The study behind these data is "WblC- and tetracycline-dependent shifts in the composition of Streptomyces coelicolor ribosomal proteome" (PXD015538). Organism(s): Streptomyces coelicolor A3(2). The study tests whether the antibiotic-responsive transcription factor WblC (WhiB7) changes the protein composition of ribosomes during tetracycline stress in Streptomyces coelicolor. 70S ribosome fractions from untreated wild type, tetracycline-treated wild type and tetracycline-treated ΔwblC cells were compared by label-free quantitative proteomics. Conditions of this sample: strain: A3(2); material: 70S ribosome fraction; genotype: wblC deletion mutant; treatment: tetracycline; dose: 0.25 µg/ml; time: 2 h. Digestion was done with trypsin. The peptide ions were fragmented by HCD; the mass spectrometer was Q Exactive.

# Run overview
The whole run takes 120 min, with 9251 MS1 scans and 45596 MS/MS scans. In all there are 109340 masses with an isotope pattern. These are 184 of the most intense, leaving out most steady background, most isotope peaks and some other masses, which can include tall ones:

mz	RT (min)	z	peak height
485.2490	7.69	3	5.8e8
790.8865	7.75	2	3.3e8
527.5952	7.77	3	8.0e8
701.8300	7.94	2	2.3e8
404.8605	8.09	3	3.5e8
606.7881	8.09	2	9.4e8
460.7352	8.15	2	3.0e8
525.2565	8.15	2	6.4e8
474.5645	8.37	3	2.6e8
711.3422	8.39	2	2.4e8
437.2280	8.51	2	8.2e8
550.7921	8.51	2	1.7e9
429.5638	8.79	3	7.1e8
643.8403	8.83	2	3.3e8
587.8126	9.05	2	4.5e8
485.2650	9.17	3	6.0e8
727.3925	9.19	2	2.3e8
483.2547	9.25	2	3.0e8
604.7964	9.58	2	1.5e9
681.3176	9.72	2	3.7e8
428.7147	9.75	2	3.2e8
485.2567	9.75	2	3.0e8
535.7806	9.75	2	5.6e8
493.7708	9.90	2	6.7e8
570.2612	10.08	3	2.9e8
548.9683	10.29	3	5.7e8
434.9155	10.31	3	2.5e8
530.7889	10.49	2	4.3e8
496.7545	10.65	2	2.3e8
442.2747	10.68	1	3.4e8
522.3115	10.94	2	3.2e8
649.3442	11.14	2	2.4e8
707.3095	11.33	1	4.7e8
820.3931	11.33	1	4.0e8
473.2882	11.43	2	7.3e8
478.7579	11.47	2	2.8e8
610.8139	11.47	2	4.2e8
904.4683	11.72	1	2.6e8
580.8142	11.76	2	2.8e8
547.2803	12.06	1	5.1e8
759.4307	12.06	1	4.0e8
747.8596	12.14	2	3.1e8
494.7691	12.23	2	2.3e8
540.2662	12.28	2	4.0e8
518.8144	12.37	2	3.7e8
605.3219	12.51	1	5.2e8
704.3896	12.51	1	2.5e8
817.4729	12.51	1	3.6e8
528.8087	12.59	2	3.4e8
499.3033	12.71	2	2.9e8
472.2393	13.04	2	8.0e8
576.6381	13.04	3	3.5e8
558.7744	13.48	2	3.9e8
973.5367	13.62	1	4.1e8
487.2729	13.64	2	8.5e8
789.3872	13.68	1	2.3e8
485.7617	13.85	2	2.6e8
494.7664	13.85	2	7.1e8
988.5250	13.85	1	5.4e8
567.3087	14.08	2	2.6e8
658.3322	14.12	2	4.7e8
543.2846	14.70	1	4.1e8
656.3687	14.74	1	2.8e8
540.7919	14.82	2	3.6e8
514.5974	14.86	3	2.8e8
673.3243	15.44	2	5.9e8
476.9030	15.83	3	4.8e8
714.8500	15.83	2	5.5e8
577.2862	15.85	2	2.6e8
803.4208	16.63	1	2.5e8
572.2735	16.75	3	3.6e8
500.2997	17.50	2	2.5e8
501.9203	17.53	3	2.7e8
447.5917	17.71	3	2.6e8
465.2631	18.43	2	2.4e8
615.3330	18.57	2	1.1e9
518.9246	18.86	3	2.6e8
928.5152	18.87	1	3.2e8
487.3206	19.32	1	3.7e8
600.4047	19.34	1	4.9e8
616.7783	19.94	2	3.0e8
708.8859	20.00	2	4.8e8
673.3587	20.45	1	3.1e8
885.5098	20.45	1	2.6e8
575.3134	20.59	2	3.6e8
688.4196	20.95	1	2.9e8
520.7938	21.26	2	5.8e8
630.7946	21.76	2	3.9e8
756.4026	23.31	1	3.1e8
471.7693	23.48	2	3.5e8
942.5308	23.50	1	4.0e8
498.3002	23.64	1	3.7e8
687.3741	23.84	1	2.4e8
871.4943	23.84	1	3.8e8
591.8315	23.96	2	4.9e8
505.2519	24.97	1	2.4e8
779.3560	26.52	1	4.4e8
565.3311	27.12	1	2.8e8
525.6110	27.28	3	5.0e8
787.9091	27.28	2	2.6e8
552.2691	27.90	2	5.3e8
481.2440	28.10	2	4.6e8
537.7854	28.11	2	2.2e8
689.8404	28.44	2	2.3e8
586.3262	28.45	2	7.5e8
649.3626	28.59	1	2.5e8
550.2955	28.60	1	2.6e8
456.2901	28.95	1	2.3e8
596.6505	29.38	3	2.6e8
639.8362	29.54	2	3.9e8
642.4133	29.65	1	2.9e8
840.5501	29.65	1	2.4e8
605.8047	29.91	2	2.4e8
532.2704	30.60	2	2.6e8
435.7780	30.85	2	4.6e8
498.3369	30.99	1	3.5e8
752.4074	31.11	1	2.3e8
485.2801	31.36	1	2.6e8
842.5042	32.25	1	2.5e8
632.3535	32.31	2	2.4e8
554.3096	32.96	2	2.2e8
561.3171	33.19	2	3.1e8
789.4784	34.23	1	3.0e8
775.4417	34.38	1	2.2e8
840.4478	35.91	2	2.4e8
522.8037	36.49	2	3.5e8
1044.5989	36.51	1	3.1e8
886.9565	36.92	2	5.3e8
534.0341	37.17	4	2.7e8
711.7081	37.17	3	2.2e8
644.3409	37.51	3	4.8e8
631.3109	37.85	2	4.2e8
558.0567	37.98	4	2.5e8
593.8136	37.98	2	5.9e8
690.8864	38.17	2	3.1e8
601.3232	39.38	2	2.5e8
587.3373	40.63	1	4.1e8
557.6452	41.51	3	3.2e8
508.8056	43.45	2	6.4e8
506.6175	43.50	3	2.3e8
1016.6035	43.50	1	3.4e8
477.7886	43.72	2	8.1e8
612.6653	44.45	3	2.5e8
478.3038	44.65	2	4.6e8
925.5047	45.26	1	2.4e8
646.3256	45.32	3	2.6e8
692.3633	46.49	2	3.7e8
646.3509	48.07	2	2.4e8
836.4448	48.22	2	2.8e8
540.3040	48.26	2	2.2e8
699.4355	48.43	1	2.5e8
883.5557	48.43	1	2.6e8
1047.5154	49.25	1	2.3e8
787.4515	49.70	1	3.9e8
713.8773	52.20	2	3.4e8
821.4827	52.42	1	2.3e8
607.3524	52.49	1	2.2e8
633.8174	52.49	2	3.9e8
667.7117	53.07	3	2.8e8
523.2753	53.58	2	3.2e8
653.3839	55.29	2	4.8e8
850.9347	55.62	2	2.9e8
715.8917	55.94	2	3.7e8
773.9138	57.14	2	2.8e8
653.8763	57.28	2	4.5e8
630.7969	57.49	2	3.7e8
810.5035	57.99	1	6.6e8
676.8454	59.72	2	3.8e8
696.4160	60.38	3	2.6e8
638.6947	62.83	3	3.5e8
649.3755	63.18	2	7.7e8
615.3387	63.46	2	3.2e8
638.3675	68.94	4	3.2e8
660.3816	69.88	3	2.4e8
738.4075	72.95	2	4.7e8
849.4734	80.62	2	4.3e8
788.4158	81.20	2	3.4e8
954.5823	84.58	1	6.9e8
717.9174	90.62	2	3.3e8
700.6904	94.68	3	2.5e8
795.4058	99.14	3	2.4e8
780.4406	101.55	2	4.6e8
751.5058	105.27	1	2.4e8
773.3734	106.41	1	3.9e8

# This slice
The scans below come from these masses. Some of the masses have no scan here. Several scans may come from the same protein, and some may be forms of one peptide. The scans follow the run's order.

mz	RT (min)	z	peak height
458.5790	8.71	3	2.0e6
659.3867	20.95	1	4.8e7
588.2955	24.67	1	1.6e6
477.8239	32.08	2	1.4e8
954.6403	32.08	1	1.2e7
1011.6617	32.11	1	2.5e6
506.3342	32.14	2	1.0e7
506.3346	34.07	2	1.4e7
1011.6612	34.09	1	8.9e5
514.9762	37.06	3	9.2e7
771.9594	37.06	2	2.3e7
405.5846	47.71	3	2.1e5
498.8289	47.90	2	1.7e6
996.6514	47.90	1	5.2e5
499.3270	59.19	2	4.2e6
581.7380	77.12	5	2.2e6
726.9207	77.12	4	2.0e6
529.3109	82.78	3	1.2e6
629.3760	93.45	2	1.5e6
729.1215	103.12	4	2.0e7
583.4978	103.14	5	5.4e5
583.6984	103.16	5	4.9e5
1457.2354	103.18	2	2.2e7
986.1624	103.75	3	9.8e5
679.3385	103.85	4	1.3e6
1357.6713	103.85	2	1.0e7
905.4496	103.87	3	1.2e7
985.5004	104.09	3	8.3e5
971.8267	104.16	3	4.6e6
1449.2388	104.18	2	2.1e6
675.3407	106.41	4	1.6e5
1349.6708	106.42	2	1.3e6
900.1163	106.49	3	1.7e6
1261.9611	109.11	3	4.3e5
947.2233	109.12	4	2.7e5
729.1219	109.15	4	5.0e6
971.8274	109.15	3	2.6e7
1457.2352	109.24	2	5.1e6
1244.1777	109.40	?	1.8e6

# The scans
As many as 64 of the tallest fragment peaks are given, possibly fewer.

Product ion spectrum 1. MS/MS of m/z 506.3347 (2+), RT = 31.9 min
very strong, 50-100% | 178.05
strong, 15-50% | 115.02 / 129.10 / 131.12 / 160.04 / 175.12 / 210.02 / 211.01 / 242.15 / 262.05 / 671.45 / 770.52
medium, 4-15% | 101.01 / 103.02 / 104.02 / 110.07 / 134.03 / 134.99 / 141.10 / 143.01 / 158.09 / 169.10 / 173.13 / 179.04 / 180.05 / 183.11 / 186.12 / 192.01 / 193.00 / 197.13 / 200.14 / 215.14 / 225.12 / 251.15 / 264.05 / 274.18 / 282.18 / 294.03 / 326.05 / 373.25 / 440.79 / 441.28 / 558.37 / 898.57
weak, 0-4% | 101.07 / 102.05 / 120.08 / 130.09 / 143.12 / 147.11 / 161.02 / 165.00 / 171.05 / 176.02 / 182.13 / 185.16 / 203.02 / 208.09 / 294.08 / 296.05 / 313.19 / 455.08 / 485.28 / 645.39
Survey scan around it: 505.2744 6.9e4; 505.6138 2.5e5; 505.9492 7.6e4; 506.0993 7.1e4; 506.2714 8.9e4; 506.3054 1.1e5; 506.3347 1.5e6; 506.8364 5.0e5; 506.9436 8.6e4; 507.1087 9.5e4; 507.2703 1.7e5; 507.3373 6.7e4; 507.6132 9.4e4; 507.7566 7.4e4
Candidates, best first:
#1 IQVIK(cam)VVR (90%)
Identified fragments: 101.07 = immonium Q, 158.09 = y1-NH3, 175.12 = y1, 225.12 = b2-NH3, 242.15 = b2, 274.18 = y2, 373.25 = y3, 441.28 = y7-NH3^2, 558.37 = y4, 671.45 = y5, 770.52 = y6, 898.57 = y7

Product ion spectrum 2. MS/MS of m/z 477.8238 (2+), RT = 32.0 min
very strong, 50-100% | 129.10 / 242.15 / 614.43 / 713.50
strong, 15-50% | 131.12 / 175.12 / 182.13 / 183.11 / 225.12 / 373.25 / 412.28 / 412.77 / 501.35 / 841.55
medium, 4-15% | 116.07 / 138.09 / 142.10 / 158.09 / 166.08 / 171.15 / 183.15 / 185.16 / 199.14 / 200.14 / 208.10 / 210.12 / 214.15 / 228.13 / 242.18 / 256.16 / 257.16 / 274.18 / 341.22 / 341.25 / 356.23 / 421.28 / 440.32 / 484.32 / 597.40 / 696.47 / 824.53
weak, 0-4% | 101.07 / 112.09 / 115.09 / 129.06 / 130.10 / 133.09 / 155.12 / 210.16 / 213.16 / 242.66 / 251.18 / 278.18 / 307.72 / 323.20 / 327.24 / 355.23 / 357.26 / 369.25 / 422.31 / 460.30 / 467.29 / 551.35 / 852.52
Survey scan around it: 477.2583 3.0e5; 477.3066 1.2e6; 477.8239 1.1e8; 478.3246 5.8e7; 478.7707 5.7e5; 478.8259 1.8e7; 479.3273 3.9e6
Relative to scan 1, the neutral mass is about 57.02 Da lighter. Shared peaks include that scan's b2, y1, y2 and y3. Moved by the same mass: that scan's y4 to 501.35, y5 to 614.43, y6 to 713.50, y7 to 841.55.
Candidates, best first:
#1 IQVIKVVR (99%)
Identified fragments: 101.07 = immonium Q, 112.09 = immonium R-NH3, 158.09 = y1-NH3, 171.15 = internal VV-CO, 175.12 = y1, 185.16 = internal VI-CO, 199.14 = internal VV, 200.14 = internal QV-CO, 213.16 = internal VI, 214.15 = a2, 225.12 = b2-NH3, 228.13 = internal QV, 242.15 = b2, 242.18 = internal IK, 242.66 = y4-NH3^2, 251.18 = y4^2, 257.16 = y2-NH3, 274.18 = y2, 307.72 = y5^2, 323.20 = b3-H2O, 327.24 = internal KVV, 341.22 = b3, 341.25 = internal VIK, 356.23 = y3-NH3, 357.26 = y6^2, 373.25 = y3, 412.77 = y7-NH3^2, 421.28 = y7^2, 440.32 = internal VIKV, 484.32 = y4-NH3, 501.35 = y4, 597.40 = y5-NH3, 614.43 = y5, 696.47 = y6-NH3, 713.50 = y6, 824.53 = y7-NH3, 841.55 = y7

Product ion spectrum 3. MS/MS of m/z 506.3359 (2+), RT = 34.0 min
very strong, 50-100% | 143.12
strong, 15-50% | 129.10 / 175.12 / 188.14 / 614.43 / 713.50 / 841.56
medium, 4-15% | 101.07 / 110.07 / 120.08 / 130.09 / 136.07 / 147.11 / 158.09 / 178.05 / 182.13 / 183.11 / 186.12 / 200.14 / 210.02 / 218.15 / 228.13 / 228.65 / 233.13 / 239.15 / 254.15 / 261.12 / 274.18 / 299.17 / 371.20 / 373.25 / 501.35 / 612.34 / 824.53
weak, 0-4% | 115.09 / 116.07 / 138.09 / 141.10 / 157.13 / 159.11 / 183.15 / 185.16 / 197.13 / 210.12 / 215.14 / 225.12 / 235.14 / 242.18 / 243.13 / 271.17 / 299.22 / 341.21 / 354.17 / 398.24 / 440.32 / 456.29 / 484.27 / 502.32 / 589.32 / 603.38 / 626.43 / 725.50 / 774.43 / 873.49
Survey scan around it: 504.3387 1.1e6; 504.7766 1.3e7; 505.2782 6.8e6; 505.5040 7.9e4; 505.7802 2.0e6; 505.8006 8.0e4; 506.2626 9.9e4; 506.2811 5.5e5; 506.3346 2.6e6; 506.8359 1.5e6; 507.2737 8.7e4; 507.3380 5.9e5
Same precursor as scan 1, but 2 min later. A modification may sit on another residue here, which would move the fragments between the two sites. Recurring here: scan 1's y1, y2 and y3.
Candidates, best first:
#1 (cam)-IQVIKVVR (90%)
Identified fragments: 101.07 = immonium Q, 143.12 = a1, 158.09 = y1-NH3, 175.12 = y1, 200.14 = internal QV-CO, 228.13 = internal QV, 242.18 = internal IK, 271.17 = a2, 274.18 = y2, 299.17 = b2, 341.21 = internal QVI, 373.25 = y3, 398.24 = b3, 440.32 = internal VIKV, 501.35 = y4, 614.43 = y5, 713.50 = y6, 824.53 = y7-NH3, 841.56 = y7

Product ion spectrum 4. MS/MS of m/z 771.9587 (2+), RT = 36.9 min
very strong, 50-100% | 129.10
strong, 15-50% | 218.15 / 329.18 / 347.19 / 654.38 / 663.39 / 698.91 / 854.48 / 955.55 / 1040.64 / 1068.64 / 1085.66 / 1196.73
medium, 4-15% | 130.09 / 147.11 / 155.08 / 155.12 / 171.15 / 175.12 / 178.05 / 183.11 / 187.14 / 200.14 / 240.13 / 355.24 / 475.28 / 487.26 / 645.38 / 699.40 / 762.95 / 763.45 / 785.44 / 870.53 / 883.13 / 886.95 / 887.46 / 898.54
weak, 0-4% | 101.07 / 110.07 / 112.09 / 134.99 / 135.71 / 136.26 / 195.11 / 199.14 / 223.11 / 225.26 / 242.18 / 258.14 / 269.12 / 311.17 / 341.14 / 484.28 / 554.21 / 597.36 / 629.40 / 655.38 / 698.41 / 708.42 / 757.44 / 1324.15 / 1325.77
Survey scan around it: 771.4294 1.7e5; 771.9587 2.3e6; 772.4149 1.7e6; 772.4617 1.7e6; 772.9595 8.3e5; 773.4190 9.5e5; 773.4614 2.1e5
Candidates, best first:
#1 VVRELTSLGLKEAK (99%)
Identified fragments: 112.09 = immonium R-NH3, 129.10 = y1-H2O, 130.09 = y1-NH3, 147.11 = y1, 171.15 = a2, 199.14 = b2, 200.14 = y2-H2O, 218.15 = y2, 240.13 = internal KE-H2O, 242.18 = internal LK, 258.14 = internal KE, 329.18 = y3-H2O, 347.19 = y3, 355.24 = b3, 475.28 = y4, 484.28 = b4, 597.36 = b5, 645.38 = y6, 654.38 = b12-H2O^2, 663.39 = b12^2, 698.41 = b6, 698.91 = b13^2, 762.95 = prec-H2O^2, 763.45 = prec-NH3^2, 785.44 = b7, 870.53 = a8, 898.54 = b8, 955.55 = b9, 1040.64 = a10, 1068.64 = b10, 1196.73 = b11, 1325.77 = b12

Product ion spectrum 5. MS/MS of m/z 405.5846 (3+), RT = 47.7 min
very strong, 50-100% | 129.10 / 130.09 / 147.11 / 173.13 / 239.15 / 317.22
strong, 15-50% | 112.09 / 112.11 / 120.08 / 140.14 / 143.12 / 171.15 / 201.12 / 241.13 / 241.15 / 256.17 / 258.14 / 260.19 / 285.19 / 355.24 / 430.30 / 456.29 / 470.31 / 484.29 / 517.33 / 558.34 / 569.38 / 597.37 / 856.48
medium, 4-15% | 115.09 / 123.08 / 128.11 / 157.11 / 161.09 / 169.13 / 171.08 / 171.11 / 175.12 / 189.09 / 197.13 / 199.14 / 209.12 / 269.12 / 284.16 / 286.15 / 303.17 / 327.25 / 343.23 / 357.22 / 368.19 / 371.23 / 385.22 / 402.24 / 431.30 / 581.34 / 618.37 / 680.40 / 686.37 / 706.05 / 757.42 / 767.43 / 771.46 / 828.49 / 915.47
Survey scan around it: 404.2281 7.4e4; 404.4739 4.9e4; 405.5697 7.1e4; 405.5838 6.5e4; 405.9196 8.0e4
Relative to scan 4, this peptide measures about 328.17 Da lighter. Shared peaks include scan 4's b2, b3, b4, b5 and y1. Shifted by that mass: that scan's y6 to 317.22 (y3 here).
Candidates, best first:
#1 VVRELTSLGLK (99%)
Identified fragments: 112.09 = immonium R-NH3, 129.10 = y1-H2O, 130.09 = y1-NH3, 147.11 = y1, 171.15 = a2, 199.14 = b2, 258.14 = internal SLG, 260.19 = y2, 317.22 = y3, 327.25 = a3, 355.24 = b3, 385.22 = internal VRE, 430.30 = y4, 456.29 = a4, 484.29 = b4, 517.33 = y5, 558.34 = y10^2, 597.37 = b5, 618.37 = y6, 680.40 = b6-H2O, 767.43 = b7-H2O

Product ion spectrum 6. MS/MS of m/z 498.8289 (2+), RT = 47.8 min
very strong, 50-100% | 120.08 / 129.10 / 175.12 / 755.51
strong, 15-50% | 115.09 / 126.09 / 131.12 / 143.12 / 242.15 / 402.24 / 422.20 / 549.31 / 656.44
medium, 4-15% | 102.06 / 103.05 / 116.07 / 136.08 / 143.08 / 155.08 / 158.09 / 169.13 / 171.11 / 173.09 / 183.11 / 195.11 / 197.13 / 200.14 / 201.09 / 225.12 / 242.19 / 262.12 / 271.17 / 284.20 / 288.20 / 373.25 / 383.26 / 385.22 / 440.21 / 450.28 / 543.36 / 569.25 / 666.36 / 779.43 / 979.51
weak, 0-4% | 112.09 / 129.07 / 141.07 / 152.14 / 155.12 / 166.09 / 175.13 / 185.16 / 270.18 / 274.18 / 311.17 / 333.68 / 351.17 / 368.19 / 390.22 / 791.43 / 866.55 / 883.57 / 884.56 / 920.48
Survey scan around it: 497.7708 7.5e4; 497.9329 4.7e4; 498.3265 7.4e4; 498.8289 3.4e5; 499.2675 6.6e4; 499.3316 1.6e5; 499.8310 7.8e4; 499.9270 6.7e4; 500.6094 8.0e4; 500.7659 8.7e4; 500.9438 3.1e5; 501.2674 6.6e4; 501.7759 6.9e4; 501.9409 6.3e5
Against scan 1, the neutral mass is about 15.01 Da lighter. Recurring here: scan 1's b2, y1, y2 and y3. Moved by the same mass: that scan's y4 to 543.36, y5 to 656.44, y6 to 755.51, y7 to 883.57.
Candidates, best first:
#1 IQVIK(ac)VVR (99%)
Identified fragments: 112.09 = immonium R-NH3, 126.09 = immonium K(ac)-NH3, 143.12 = immonium K(ac), 158.09 = y1-NH3, 175.12 = y1, 225.12 = b2-NH3, 242.15 = b2, 274.18 = y2, 373.25 = y3, 383.26 = internal VIK(ac), 543.36 = y4, 656.44 = y5, 755.51 = y6, 866.55 = y7-NH3, 883.57 = y7

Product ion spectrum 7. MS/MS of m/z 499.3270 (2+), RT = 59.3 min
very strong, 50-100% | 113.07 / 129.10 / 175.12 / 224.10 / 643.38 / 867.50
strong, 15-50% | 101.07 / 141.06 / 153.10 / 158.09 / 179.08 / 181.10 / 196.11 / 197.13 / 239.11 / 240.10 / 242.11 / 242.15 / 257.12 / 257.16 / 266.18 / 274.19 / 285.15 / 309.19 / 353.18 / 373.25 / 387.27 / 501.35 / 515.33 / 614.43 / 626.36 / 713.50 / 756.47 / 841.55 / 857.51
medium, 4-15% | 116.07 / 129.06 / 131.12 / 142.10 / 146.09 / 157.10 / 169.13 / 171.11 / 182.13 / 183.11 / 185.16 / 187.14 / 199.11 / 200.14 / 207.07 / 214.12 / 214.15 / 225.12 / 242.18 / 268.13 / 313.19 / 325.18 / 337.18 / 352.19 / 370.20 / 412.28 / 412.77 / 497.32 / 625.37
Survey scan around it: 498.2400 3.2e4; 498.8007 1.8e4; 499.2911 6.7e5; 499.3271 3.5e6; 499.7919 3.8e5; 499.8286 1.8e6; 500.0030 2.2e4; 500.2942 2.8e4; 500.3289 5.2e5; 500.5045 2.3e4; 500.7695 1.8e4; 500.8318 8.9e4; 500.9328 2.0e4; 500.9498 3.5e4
Relative to scan 1, this peptide measures about 14.02 Da lighter. The peaks in common include scan 1's y1, y2 and y3.
Candidates, best first:
#1 (carb)-IQVIKVVR (90%)
Identified fragments: 101.07 = immonium Q, 129.10 = a1, 157.10 = b1, 158.09 = y1-NH3, 175.12 = y1, 257.16 = a2, 268.13 = b2-NH3, 274.19 = y2, 285.15 = b2, 373.25 = y3, 412.77 = y7-NH3^2, 501.35 = y4, 614.43 = y5, 713.50 = y6, 841.55 = y7

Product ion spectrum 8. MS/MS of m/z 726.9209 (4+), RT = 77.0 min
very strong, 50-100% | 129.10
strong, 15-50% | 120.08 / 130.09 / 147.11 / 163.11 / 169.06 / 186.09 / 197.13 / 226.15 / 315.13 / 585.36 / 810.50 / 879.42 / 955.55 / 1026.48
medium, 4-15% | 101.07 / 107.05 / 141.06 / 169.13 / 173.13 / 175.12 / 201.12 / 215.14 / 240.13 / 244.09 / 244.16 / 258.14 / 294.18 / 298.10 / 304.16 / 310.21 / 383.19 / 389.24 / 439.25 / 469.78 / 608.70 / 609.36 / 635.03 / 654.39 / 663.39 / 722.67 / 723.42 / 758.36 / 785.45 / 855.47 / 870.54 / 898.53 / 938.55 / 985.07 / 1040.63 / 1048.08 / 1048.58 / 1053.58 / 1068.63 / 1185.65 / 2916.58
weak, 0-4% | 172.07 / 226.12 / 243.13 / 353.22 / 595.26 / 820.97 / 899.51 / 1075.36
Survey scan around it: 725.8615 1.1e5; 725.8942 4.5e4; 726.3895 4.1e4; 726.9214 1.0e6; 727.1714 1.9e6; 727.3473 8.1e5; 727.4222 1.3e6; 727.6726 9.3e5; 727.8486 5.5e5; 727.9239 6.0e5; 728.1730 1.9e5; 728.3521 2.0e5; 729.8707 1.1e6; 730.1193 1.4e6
Compared with scan 4, the neutral mass is about 1361.75 Da heavier. Recurring here: that scan's b7, b8, b9, b10, b12^2 and y1.
Candidates, best first:
#1 VVRELTSLGLKEAKDLVDGAPKPVLEK (90%)
Identified fragments: 129.10 = y1-H2O, 130.09 = y1-NH3, 147.11 = y1, 226.12 = internal GAP, 244.09 = internal DGA, 258.14 = y2-H2O, 310.21 = internal PVL, 389.24 = y3, 439.25 = internal PVLE, 469.78 = y9^2, 585.36 = y5, 654.39 = b12-H2O^2, 663.39 = b12^2, 722.67 = prec-NH3^4, 785.45 = b7, 810.50 = y7, 870.54 = a8, 898.53 = b8, 938.55 = y9, 955.55 = b9, 1040.63 = a10, 1048.08 = b20^2, 1048.58 = b20^2+i, 1053.58 = y10, 1068.63 = b10

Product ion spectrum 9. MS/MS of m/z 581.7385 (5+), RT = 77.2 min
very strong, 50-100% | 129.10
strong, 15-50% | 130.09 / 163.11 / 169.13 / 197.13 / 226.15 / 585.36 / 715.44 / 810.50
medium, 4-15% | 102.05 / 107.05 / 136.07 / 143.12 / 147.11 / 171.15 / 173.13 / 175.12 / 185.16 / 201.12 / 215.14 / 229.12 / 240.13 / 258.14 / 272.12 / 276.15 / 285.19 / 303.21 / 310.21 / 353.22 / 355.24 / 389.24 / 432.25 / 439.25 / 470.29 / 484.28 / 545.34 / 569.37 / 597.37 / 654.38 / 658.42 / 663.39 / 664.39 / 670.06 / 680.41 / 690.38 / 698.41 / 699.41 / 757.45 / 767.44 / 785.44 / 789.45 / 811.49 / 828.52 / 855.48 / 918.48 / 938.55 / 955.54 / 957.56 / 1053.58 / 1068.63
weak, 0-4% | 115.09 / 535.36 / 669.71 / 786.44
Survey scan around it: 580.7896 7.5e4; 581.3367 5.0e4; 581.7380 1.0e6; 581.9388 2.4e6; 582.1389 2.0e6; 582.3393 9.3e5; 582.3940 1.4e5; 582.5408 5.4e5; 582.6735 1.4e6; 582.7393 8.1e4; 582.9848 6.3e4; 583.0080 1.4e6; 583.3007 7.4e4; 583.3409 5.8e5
Same neutral mass as scan 8, in a different charge state and at about the same time. Shared peaks include scan 8's b10, b12^2, y1, y3, y5, y7, y9 and y10.
Candidates, best first:
#1 VVRELTSLGLKEAKDLVDGAPKPVLEK (99%)
Identified fragments: 102.05 = immonium E, 129.10 = y1-H2O, 130.09 = y1-NH3, 147.11 = y1, 171.15 = a2, 258.14 = y2-H2O, 272.12 = internal VDG, 276.15 = y2, 310.21 = internal PVL, 355.24 = b3, 389.24 = y3, 439.25 = internal PVLE, 470.29 = y4-H2O, 484.28 = b4, 535.36 = internal PKPVL, 569.37 = a5, 585.36 = y5, 597.37 = b5, 654.38 = b12-H2O^2, 663.39 = b12^2, 664.39 = internal PKPVLE, 669.71 = y19^3, 680.41 = b6-H2O, 698.41 = b6, 757.45 = a7, 767.44 = b7-H2O, 785.44 = b7, 810.50 = y7, 938.55 = y9, 955.54 = b9, 1053.58 = y10, 1068.63 = b10
Probable second peptide in the scan: KYEGLVVEIGLLEKR (3+, m/z 582.67): 175.12 = y1, 303.21 = y2, 432.25 = y3, 545.34 = y4, 658.42 = y5, 690.38 = b6, 715.44 = y6, 789.45 = b7, 828.52 = y7, 918.48 = b8, 957.56 = y8

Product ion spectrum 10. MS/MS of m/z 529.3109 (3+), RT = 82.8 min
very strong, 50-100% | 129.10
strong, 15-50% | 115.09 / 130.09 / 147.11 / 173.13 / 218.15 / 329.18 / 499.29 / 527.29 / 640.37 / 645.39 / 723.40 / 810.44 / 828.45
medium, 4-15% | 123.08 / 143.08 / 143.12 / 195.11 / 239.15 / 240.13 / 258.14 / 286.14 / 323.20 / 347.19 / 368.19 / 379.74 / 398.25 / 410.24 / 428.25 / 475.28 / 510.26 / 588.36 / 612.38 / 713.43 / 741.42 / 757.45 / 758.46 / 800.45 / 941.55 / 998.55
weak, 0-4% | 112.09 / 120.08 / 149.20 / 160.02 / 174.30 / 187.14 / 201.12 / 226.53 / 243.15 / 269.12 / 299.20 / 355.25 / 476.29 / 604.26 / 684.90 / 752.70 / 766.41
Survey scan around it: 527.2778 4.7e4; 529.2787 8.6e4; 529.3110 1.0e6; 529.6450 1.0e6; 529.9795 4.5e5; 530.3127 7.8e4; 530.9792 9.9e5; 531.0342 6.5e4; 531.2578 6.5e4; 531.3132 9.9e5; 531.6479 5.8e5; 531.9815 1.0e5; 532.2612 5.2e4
Against scan 4, this peptide measures about 43.01 Da heavier. The peaks in common include that scan's y1, y2, y3, y4 and y6. Shifted by that mass: that scan's b3 to 398.25, b4 to 527.29, b5 to 640.37, b6 to 741.42, b7 to 828.45.
Candidates, best first:
#1 (carb)-VVRELTSLGLKEAK (90%)
Identified fragments: 112.09 = immonium R-NH3, 115.09 = a1, 129.10 = y1-H2O, 130.09 = y1-NH3, 143.08 = b1, 147.11 = y1, 201.12 = y2-NH3, 218.15 = y2, 240.13 = internal KE-H2O, 258.14 = internal KE, 299.20 = internal GLK, 323.20 = y6^2, 329.18 = y3-H2O, 347.19 = y3, 379.74 = y7^2, 398.25 = b3, 428.25 = internal GLKE, 475.28 = y4, 510.26 = b4-NH3, 527.29 = b4, 588.36 = y5, 612.38 = a5, 640.37 = b5, 645.39 = y6, 684.90 = b12^2, 713.43 = y13-H2O^2, 723.40 = b6-H2O, 741.42 = b6, 758.46 = y7, 810.44 = b7-H2O, 828.45 = b7, 941.55 = b8, 998.55 = b9

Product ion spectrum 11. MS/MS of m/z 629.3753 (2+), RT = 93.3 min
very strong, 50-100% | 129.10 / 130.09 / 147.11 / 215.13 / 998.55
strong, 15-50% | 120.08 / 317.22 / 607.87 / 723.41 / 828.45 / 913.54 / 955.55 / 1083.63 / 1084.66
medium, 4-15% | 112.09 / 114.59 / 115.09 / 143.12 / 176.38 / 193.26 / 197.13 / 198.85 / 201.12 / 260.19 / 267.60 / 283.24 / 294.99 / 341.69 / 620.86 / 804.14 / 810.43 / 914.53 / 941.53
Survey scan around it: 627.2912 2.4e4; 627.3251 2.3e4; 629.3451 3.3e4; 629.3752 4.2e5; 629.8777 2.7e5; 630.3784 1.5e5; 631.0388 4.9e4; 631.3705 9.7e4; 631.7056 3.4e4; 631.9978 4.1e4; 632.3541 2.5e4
Candidates, best first:
#1 (carb)-VVRELTSLGLK (35%)
#2 another sequence or form (65%)
Identified fragments: 112.09 = immonium R-NH3, 115.09 = a1, 129.10 = y1-H2O, 130.09 = y1-NH3, 147.11 = y1, 201.12 = internal SL, 260.19 = y2, 317.22 = y3, 620.86 = prec-NH3^2, 723.41 = b6-H2O, 810.43 = b7-H2O, 828.45 = b7, 913.54 = a8, 941.53 = b8, 998.55 = b9

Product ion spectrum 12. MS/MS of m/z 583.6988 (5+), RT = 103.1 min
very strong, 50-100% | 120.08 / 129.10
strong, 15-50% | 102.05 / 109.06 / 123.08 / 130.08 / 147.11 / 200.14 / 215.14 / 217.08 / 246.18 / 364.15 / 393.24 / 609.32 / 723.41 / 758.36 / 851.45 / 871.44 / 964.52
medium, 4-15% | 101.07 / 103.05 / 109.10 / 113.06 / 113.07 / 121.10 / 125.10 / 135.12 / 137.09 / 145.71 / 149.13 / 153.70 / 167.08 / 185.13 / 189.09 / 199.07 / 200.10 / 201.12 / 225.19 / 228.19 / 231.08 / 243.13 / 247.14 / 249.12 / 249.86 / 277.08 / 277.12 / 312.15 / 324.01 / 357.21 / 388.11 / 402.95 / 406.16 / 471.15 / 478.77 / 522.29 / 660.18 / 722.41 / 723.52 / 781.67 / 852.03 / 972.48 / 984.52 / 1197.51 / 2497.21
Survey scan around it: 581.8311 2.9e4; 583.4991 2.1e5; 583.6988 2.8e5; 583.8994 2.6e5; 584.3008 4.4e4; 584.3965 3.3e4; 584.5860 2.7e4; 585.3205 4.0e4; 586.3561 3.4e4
Candidates, best first:
#1 AKLSQDDLLAQFEEM(ox)TLIELSEFVK picked at isotope +1 (98%)
Identified fragments: 101.07 = immonium Q, 102.05 = immonium E, 120.08 = immonium F, 129.10 = y1-H2O, 130.08 = y1-NH3, 147.11 = y1, 200.14 = b2, 246.18 = y2, 364.15 = internal SEF, 393.24 = y3, 406.16 = internal FEE, 522.29 = y4, 609.32 = y5, 722.41 = y6, 723.41 = y6+i, 758.36 = b7, 851.45 = y7, 871.44 = b8, 964.52 = y8, 984.52 = b9, 2497.21 = y21-NH3

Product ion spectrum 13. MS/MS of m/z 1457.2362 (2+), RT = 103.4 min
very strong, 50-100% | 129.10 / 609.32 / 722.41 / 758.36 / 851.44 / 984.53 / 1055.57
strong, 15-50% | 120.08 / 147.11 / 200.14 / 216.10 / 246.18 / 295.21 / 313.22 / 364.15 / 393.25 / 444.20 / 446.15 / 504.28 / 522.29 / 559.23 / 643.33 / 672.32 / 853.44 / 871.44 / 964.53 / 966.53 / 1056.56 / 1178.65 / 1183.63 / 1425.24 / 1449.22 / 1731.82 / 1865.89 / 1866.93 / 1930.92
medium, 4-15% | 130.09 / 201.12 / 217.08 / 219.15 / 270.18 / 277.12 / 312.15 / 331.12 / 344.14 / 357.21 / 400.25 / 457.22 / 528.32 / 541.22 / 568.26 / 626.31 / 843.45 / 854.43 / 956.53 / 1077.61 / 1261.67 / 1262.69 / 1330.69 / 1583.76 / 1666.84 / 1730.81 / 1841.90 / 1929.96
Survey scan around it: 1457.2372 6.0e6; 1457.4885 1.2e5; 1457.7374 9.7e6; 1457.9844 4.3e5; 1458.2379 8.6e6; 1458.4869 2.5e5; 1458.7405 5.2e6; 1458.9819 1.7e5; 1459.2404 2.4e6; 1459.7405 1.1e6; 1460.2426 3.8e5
Candidates, best first:
#1 AKLSQDDLLAQFEEM(ox)TLIELSEFVK (99%)
Identified fragments: 120.08 = immonium F, 129.10 = y1-H2O, 130.09 = y1-NH3, 147.11 = y1, 200.14 = b2, 201.12 = internal LS, 216.10 = internal SQ, 217.08 = internal SE, 246.18 = y2, 277.12 = internal FE, 295.21 = b3-H2O, 313.22 = b3, 331.12 = internal SQD, 344.14 = internal DDL, 364.15 = internal SEF, 393.25 = y3, 400.25 = b4, 444.20 = internal LSQD, 446.15 = internal SQDD, 504.28 = y4-H2O, 522.29 = y4, 528.32 = b5, 609.32 = y5, 626.31 = b6-NH3, 643.33 = b6, 722.41 = y6, 758.36 = b7, 843.45 = a8, 851.44 = y7, 853.44 = b8-H2O, 854.43 = b8-NH3, 871.44 = b8, 964.53 = y8, 966.53 = b9-H2O, 984.53 = b9, 1055.57 = b10, 1077.61 = y9, 1178.65 = y10, 1183.63 = b11, 1330.69 = b12, 1425.24 = prec-CH4SO^2, 1583.76 = y13, 1666.84 = y14-CH4SO, 1929.96 = y16

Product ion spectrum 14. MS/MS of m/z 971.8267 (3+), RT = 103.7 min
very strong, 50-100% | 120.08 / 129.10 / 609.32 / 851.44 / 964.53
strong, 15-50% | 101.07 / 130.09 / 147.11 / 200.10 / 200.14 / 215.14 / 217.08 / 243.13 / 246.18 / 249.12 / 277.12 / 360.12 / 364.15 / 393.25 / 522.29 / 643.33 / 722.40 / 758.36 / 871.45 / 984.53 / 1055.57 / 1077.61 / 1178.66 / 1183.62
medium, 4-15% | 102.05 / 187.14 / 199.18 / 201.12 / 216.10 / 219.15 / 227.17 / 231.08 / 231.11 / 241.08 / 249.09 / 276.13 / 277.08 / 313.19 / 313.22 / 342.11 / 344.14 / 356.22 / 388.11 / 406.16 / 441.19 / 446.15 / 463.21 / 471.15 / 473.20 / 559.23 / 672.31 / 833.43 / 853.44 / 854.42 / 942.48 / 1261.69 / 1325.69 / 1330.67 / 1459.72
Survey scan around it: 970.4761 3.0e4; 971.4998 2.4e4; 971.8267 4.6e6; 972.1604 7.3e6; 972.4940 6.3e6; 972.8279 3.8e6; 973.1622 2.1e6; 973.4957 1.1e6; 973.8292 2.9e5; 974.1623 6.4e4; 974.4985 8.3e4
The same neutral mass as scan 13, in a different charge state and at about the same time. Shared peaks include scan 13's y3, y4, y5, y6, y7, y8, y9 and y10.
Candidates, best first:
#1 AKLSQDDLLAQFEEM(ox)TLIELSEFVK (99%)
Identified fragments: 101.07 = immonium Q, 102.05 = immonium E, 120.08 = immonium F, 129.10 = y1-H2O, 130.09 = y1-NH3, 147.11 = y1, 187.14 = internal TL-CO, 199.18 = internal LL-CO, 200.10 = internal AQ, 200.14 = b2, 201.12 = internal LS, 215.14 = internal TL, 216.10 = internal SQ, 217.08 = internal SE, 227.17 = internal LL, 231.08 = internal M(ox)T-H2O, 243.13 = internal IE, 246.18 = y2, 249.09 = internal M(ox)T, 249.12 = internal FE-CO, 276.13 = internal QF, 277.08 = internal EM(ox), 277.12 = internal FE, 313.19 = internal LAQ, 313.22 = b3, 344.14 = internal DDL, 356.22 = internal LIE, 364.15 = internal SEF, 393.25 = y3, 446.15 = internal SQDD, 463.21 = internal SEFV, 522.29 = y4, 609.32 = y5, 643.33 = b6, 722.40 = y6, 758.36 = b7, 833.43 = y7-H2O, 851.44 = y7, 853.44 = b8-H2O, 854.42 = b8-NH3, 871.45 = b8, 964.53 = y8, 984.53 = b9, 1055.57 = b10, 1077.61 = y9, 1178.66 = y10, 1183.62 = b11, 1261.69 = y11-CH4SO, 1325.69 = y11, 1459.72 = b13

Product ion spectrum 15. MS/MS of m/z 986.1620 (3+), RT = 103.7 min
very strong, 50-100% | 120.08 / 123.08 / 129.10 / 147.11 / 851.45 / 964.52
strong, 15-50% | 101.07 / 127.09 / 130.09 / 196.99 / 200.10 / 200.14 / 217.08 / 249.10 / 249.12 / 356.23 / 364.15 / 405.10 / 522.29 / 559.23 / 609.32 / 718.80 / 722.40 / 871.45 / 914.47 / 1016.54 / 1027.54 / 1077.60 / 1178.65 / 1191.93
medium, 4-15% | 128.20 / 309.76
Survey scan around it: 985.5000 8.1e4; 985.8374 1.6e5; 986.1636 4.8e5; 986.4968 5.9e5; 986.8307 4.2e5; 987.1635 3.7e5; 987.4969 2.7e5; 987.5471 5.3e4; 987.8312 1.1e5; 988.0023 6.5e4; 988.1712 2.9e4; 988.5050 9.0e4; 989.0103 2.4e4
Candidates, best first: no confident match

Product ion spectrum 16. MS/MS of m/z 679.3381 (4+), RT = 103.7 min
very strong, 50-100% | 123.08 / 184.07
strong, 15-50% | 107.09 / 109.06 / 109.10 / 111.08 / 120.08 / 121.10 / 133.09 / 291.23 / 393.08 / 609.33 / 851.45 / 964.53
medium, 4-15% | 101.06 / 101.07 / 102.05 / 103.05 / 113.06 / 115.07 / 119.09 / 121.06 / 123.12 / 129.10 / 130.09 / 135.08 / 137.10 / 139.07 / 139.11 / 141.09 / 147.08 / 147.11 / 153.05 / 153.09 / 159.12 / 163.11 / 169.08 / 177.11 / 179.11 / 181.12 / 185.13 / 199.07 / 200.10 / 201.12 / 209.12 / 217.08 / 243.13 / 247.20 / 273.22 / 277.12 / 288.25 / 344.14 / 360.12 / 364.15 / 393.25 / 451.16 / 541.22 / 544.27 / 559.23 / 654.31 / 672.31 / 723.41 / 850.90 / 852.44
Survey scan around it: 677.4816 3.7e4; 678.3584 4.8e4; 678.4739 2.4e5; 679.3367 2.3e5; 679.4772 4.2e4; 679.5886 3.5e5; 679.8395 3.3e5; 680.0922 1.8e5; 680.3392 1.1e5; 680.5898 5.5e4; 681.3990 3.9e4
Relative to scan 13, the neutral mass is about 199.13 Da lighter. Shared peaks include that scan's y1, y3, y5, y7 and y8. Moved by the same mass: that scan's b4 to 201.12 (b2 here), b7 to 559.23 (b5 here), b8 to 672.31 (b6 here).
Candidates, best first:
#1 LSQDDLLAQFEEM(ox)TLIELSEFVK (90%)
Identified fragments: 101.07 = immonium Q, 102.05 = immonium E, 120.08 = immonium F, 129.10 = y1-H2O, 130.09 = y1-NH3, 147.11 = y1, 201.12 = b2, 344.14 = internal DDL, 364.15 = internal SEF, 393.25 = y3, 541.22 = b5-H2O, 559.23 = b5, 609.33 = y5, 654.31 = b6-H2O, 672.31 = b6, 851.45 = y7, 964.53 = y8

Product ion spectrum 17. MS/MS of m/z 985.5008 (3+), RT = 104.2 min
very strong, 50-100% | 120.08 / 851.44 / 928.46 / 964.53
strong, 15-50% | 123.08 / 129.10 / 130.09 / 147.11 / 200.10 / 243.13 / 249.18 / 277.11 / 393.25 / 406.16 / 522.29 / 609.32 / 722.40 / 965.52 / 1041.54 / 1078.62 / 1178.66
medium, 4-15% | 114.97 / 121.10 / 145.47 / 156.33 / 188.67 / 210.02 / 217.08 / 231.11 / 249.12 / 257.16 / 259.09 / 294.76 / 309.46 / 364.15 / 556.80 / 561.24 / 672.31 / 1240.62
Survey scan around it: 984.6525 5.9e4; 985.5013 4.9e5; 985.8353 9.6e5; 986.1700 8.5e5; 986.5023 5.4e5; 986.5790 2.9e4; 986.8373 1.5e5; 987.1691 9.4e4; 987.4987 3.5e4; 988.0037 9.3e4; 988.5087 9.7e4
Candidates, best first:
#1 AK(cam)LSQDDLLAQFEEMTLIELSEFVK (40%)
#2 (cam)-AKLSQDDLLAQFEEMTLIELSEFVK (25%)
#3 another sequence or form (35%)
Identified fragments for the first candidate: 120.08 = b2-H2O^2, 129.10 = y1-H2O, 130.09 = y1-NH3, 147.11 = y1, 200.10 = internal AQ, 217.08 = internal SE, 243.13 = internal IE, 249.12 = internal FE-CO, 257.16 = b2, 259.09 = internal EE, 277.11 = internal FE, 364.15 = internal SEF, 393.25 = y3, 406.16 = internal FEE, 522.29 = y4, 556.80 = b10^2, 609.32 = y5, 722.40 = y6, 851.44 = y7, 928.46 = b8, 964.53 = y8, 1041.54 = b9, 1178.66 = y10, 1240.62 = y21-H2O^2

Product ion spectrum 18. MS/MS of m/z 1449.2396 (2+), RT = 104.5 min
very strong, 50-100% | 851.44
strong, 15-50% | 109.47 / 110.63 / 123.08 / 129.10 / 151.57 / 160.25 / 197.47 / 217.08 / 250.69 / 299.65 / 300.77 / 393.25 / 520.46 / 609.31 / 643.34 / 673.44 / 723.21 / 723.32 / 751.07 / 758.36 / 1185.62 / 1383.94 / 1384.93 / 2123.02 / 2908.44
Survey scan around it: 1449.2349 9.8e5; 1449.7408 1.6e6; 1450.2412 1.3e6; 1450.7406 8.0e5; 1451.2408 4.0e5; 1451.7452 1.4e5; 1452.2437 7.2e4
Relative to scan 13, this peptide measures about 15.99 Da lighter. The peaks in common include scan 13's b6, b7, y3, y5 and y7.
Candidates, best first:
#1 AKLSQDDLLAQFEEMTLIELSEFVK (60%)
#2 another sequence or form (40%)
Identified fragments: 129.10 = y1-H2O, 393.25 = y3, 609.31 = y5, 643.34 = b6, 758.36 = b7, 851.44 = y7

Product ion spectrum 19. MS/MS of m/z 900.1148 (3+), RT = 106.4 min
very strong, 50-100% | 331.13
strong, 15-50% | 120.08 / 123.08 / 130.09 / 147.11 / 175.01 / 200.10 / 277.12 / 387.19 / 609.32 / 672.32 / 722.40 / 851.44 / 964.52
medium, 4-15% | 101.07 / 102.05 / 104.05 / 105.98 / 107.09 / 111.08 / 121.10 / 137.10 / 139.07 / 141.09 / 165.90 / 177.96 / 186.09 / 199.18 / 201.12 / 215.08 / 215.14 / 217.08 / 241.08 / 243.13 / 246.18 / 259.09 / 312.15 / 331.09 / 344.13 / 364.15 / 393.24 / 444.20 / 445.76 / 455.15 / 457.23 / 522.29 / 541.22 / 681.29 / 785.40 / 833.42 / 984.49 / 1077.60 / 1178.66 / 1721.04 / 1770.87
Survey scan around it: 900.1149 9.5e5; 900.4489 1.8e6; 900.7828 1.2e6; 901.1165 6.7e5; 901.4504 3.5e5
Against scan 16, the neutral mass is about 16.00 Da lighter. Shared peaks include that scan's b2, b6, y1, y3, y5, y7 and y8.
Candidates, best first:
#1 LSQDDLLAQFEEMTLIELSEFVK (99%)
Identified fragments: 101.07 = immonium Q, 102.05 = immonium E, 104.05 = immonium M, 120.08 = immonium F, 130.09 = y1-NH3, 147.11 = y1, 200.10 = internal AQ, 201.12 = b2, 215.14 = internal TL, 217.08 = internal SE, 241.08 = internal EE-H2O, 243.13 = internal IE, 246.18 = y2, 259.09 = internal EE, 277.12 = internal FE, 312.15 = b3-NH3, 364.15 = internal SEF, 393.24 = y3, 444.20 = b4, 522.29 = y4, 541.22 = b5-H2O, 609.32 = y5, 672.32 = b6, 722.40 = y6, 785.40 = b7, 833.42 = y7-H2O, 851.44 = y7, 964.52 = y8, 984.49 = b9, 1077.60 = y9, 1178.66 = y10

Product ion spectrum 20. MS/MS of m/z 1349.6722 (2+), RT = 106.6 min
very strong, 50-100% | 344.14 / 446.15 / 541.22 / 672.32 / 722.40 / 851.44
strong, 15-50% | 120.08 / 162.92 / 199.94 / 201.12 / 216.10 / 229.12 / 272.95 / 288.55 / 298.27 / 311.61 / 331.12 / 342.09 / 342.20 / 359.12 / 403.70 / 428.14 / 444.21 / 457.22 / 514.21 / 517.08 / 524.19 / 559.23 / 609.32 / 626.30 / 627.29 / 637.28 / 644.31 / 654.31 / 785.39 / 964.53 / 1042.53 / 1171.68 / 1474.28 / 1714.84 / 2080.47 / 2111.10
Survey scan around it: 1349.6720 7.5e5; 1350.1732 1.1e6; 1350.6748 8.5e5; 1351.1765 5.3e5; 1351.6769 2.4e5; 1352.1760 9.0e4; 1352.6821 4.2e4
The same neutral mass as scan 19, in a different charge state and at about the same time. Shared peaks include scan 19's b2, b4, b6, b7, y5, y6, y7 and y8.
Candidates, best first:
#1 LSQDDLLAQFEEMTLIELSEFVK (90%)
Identified fragments: 120.08 = immonium F, 201.12 = b2, 216.10 = internal SQ, 229.12 = internal DL, 331.12 = internal SQD, 342.20 = internal DLL, 344.14 = internal DDL, 359.12 = internal QDD, 444.21 = b4, 446.15 = internal SQDD, 457.22 = internal DDLL, 541.22 = b5-H2O, 559.23 = b5, 609.32 = y5, 654.31 = b6-H2O, 672.32 = b6, 722.40 = y6, 785.39 = b7, 851.44 = y7, 964.53 = y8, 1714.84 = y14

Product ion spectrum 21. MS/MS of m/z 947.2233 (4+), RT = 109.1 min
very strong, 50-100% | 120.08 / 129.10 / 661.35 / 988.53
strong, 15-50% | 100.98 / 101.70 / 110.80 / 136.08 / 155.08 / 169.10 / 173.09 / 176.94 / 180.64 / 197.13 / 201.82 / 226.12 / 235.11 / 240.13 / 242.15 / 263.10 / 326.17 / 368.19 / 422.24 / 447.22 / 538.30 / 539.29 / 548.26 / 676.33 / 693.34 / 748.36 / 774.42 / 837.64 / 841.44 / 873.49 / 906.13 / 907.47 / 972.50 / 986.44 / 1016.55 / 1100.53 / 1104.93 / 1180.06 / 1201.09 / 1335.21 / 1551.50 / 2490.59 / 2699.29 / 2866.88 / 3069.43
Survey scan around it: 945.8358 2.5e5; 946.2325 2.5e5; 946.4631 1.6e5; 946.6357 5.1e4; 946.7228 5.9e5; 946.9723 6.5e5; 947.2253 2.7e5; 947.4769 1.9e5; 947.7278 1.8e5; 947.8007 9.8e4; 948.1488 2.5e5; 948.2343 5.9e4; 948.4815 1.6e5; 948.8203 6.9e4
Candidates, best first:
#1 FDVTAAAAVAVAGPAAPGAPVEAAAEQDEFDVILTGAGDK picked at isotope +3 (60%)
#2 another sequence or form (40%)
Identified fragments: 120.08 = immonium F, 129.10 = y1-H2O, 226.12 = internal AGP, 235.11 = a2, 240.13 = internal PAA, 242.15 = internal AAV, 263.10 = b2, 326.17 = internal PVE, 422.24 = internal PGAPV, 447.22 = y5, 548.26 = y6, 661.35 = y7, 676.33 = b7, 774.42 = y8, 873.49 = y9, 988.53 = y10, 1016.55 = b11

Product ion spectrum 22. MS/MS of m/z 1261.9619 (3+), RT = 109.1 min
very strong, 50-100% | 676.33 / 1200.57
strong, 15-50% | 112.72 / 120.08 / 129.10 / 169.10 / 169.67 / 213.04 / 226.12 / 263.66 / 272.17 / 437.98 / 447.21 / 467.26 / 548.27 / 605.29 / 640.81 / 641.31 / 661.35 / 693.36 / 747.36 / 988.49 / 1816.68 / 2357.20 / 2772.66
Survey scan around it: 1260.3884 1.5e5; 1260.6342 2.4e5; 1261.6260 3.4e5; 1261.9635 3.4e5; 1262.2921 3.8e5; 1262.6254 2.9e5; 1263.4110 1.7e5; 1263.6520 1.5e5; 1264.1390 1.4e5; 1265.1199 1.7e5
Candidates, best first:
#1 FDVTAAAAVAVAGPAAPGAPVEAAAEQDEFDVILTGAGDK picked at isotope +1 (60%)
#2 another sequence or form (40%)
Identified fragments: 120.08 = immonium F, 129.10 = y1-H2O, 169.10 = internal PA, 226.12 = internal AGP, 447.21 = y5, 548.27 = y6, 605.29 = b6, 661.35 = y7, 676.33 = b7, 747.36 = b8, 1200.57 = y24^2

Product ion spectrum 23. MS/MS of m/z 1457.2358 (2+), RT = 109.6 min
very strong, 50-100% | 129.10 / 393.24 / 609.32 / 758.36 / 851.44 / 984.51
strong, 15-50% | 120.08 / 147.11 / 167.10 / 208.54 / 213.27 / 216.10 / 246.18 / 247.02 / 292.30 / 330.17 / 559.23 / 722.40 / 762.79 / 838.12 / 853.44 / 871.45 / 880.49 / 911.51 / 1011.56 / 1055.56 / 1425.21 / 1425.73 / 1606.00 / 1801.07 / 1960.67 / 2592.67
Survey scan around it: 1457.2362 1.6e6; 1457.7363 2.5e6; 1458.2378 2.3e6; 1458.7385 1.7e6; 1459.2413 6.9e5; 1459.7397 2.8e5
Same precursor as scan 13, but 6 min later. Shared peaks include that scan's b8, b10, y1, y2, y3, y5, y6 and y7.
Candidates, best first:
#1 AKLSQDDLLAQFEEM(ox)TLIELSEFVK (90%)
Identified fragments: 120.08 = immonium F, 129.10 = y1-H2O, 147.11 = y1, 216.10 = internal SQ, 246.18 = y2, 393.24 = y3, 609.32 = y5, 722.40 = y6, 758.36 = b7, 851.44 = y7, 853.44 = b8-H2O, 871.45 = b8, 1055.56 = b10

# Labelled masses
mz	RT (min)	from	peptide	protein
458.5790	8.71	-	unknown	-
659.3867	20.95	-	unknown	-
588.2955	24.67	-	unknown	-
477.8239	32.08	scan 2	IQVIKVVR	rplL
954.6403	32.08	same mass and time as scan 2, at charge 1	IQVIKVVR	rplL
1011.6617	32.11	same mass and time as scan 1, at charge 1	IQVIK(cam)VVR	rplL
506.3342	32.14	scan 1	IQVIK(cam)VVR	rplL
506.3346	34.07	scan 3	(cam)-IQVIKVVR	rplL
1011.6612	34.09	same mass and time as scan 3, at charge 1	(cam)-IQVIKVVR	rplL
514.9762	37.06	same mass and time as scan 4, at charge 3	VVRELTSLGLKEAK	rplL
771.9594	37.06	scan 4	VVRELTSLGLKEAK	rplL
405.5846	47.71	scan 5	VVRELTSLGLK	rplL
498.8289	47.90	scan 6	IQVIK(ac)VVR	rplL
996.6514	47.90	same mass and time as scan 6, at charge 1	IQVIK(ac)VVR	rplL
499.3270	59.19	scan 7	(carb)-IQVIKVVR	rplL
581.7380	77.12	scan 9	VVRELTSLGLKEAKDLVDGAPKPVLEK	rplL
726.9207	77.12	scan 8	VVRELTSLGLKEAKDLVDGAPKPVLEK	rplL
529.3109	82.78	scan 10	(carb)-VVRELTSLGLKEAK	rplL
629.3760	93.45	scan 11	(carb)-VVRELTSLGLK (only a guess)	rplL, if the peptide is right
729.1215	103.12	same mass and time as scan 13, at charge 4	AKLSQDDLLAQFEEM(ox)TLIELSEFVK	rplL
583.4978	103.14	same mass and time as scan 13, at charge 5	AKLSQDDLLAQFEEM(ox)TLIELSEFVK	rplL
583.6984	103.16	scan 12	AKLSQDDLLAQFEEM(ox)TLIELSEFVK picked at isotope +1	rplL
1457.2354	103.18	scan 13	AKLSQDDLLAQFEEM(ox)TLIELSEFVK	rplL
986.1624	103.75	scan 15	unknown	-
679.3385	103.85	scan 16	LSQDDLLAQFEEM(ox)TLIELSEFVK	rplL
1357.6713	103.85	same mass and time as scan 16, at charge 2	LSQDDLLAQFEEM(ox)TLIELSEFVK	rplL
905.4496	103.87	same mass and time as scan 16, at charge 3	LSQDDLLAQFEEM(ox)TLIELSEFVK	rplL
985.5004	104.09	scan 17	AK(cam)LSQDDLLAQFEEMTLIELSEFVK (only a guess)	rplL, if the peptide is right
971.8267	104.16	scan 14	AKLSQDDLLAQFEEM(ox)TLIELSEFVK	rplL
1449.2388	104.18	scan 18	AKLSQDDLLAQFEEMTLIELSEFVK (uncertain)	rplL, if the peptide is right
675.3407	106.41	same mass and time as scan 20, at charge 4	LSQDDLLAQFEEMTLIELSEFVK	rplL
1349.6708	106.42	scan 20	LSQDDLLAQFEEMTLIELSEFVK	rplL
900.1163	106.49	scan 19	LSQDDLLAQFEEMTLIELSEFVK	rplL
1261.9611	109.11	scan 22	FDVTAAAAVAVAGPAAPGAPVEAAAEQDEFDVILTGAGDK picked at isotope +1 (uncertain)	rplL, if the peptide is right
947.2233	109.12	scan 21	FDVTAAAAVAVAGPAAPGAPVEAAAEQDEFDVILTGAGDK picked at isotope +3 (uncertain)	rplL, if the peptide is right
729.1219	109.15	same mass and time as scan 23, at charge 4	AKLSQDDLLAQFEEM(ox)TLIELSEFVK	rplL
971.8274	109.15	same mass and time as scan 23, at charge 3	AKLSQDDLLAQFEEM(ox)TLIELSEFVK	rplL
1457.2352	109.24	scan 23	AKLSQDDLLAQFEEM(ox)TLIELSEFVK	rplL
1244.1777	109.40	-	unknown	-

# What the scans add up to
- Scans 1, 2, 3, 4, 5, 6, 7, 8, 9, 10, 12, 13, 14, 16, 19, 20 and 23: 6 peptides of Large ribosomal subunit protein bL12 (rplL, P41102). These scans cover residues 2-26 and 73-104 of its 127 residues. Scans 11, 17, 18, 21 and 22 may belong here too.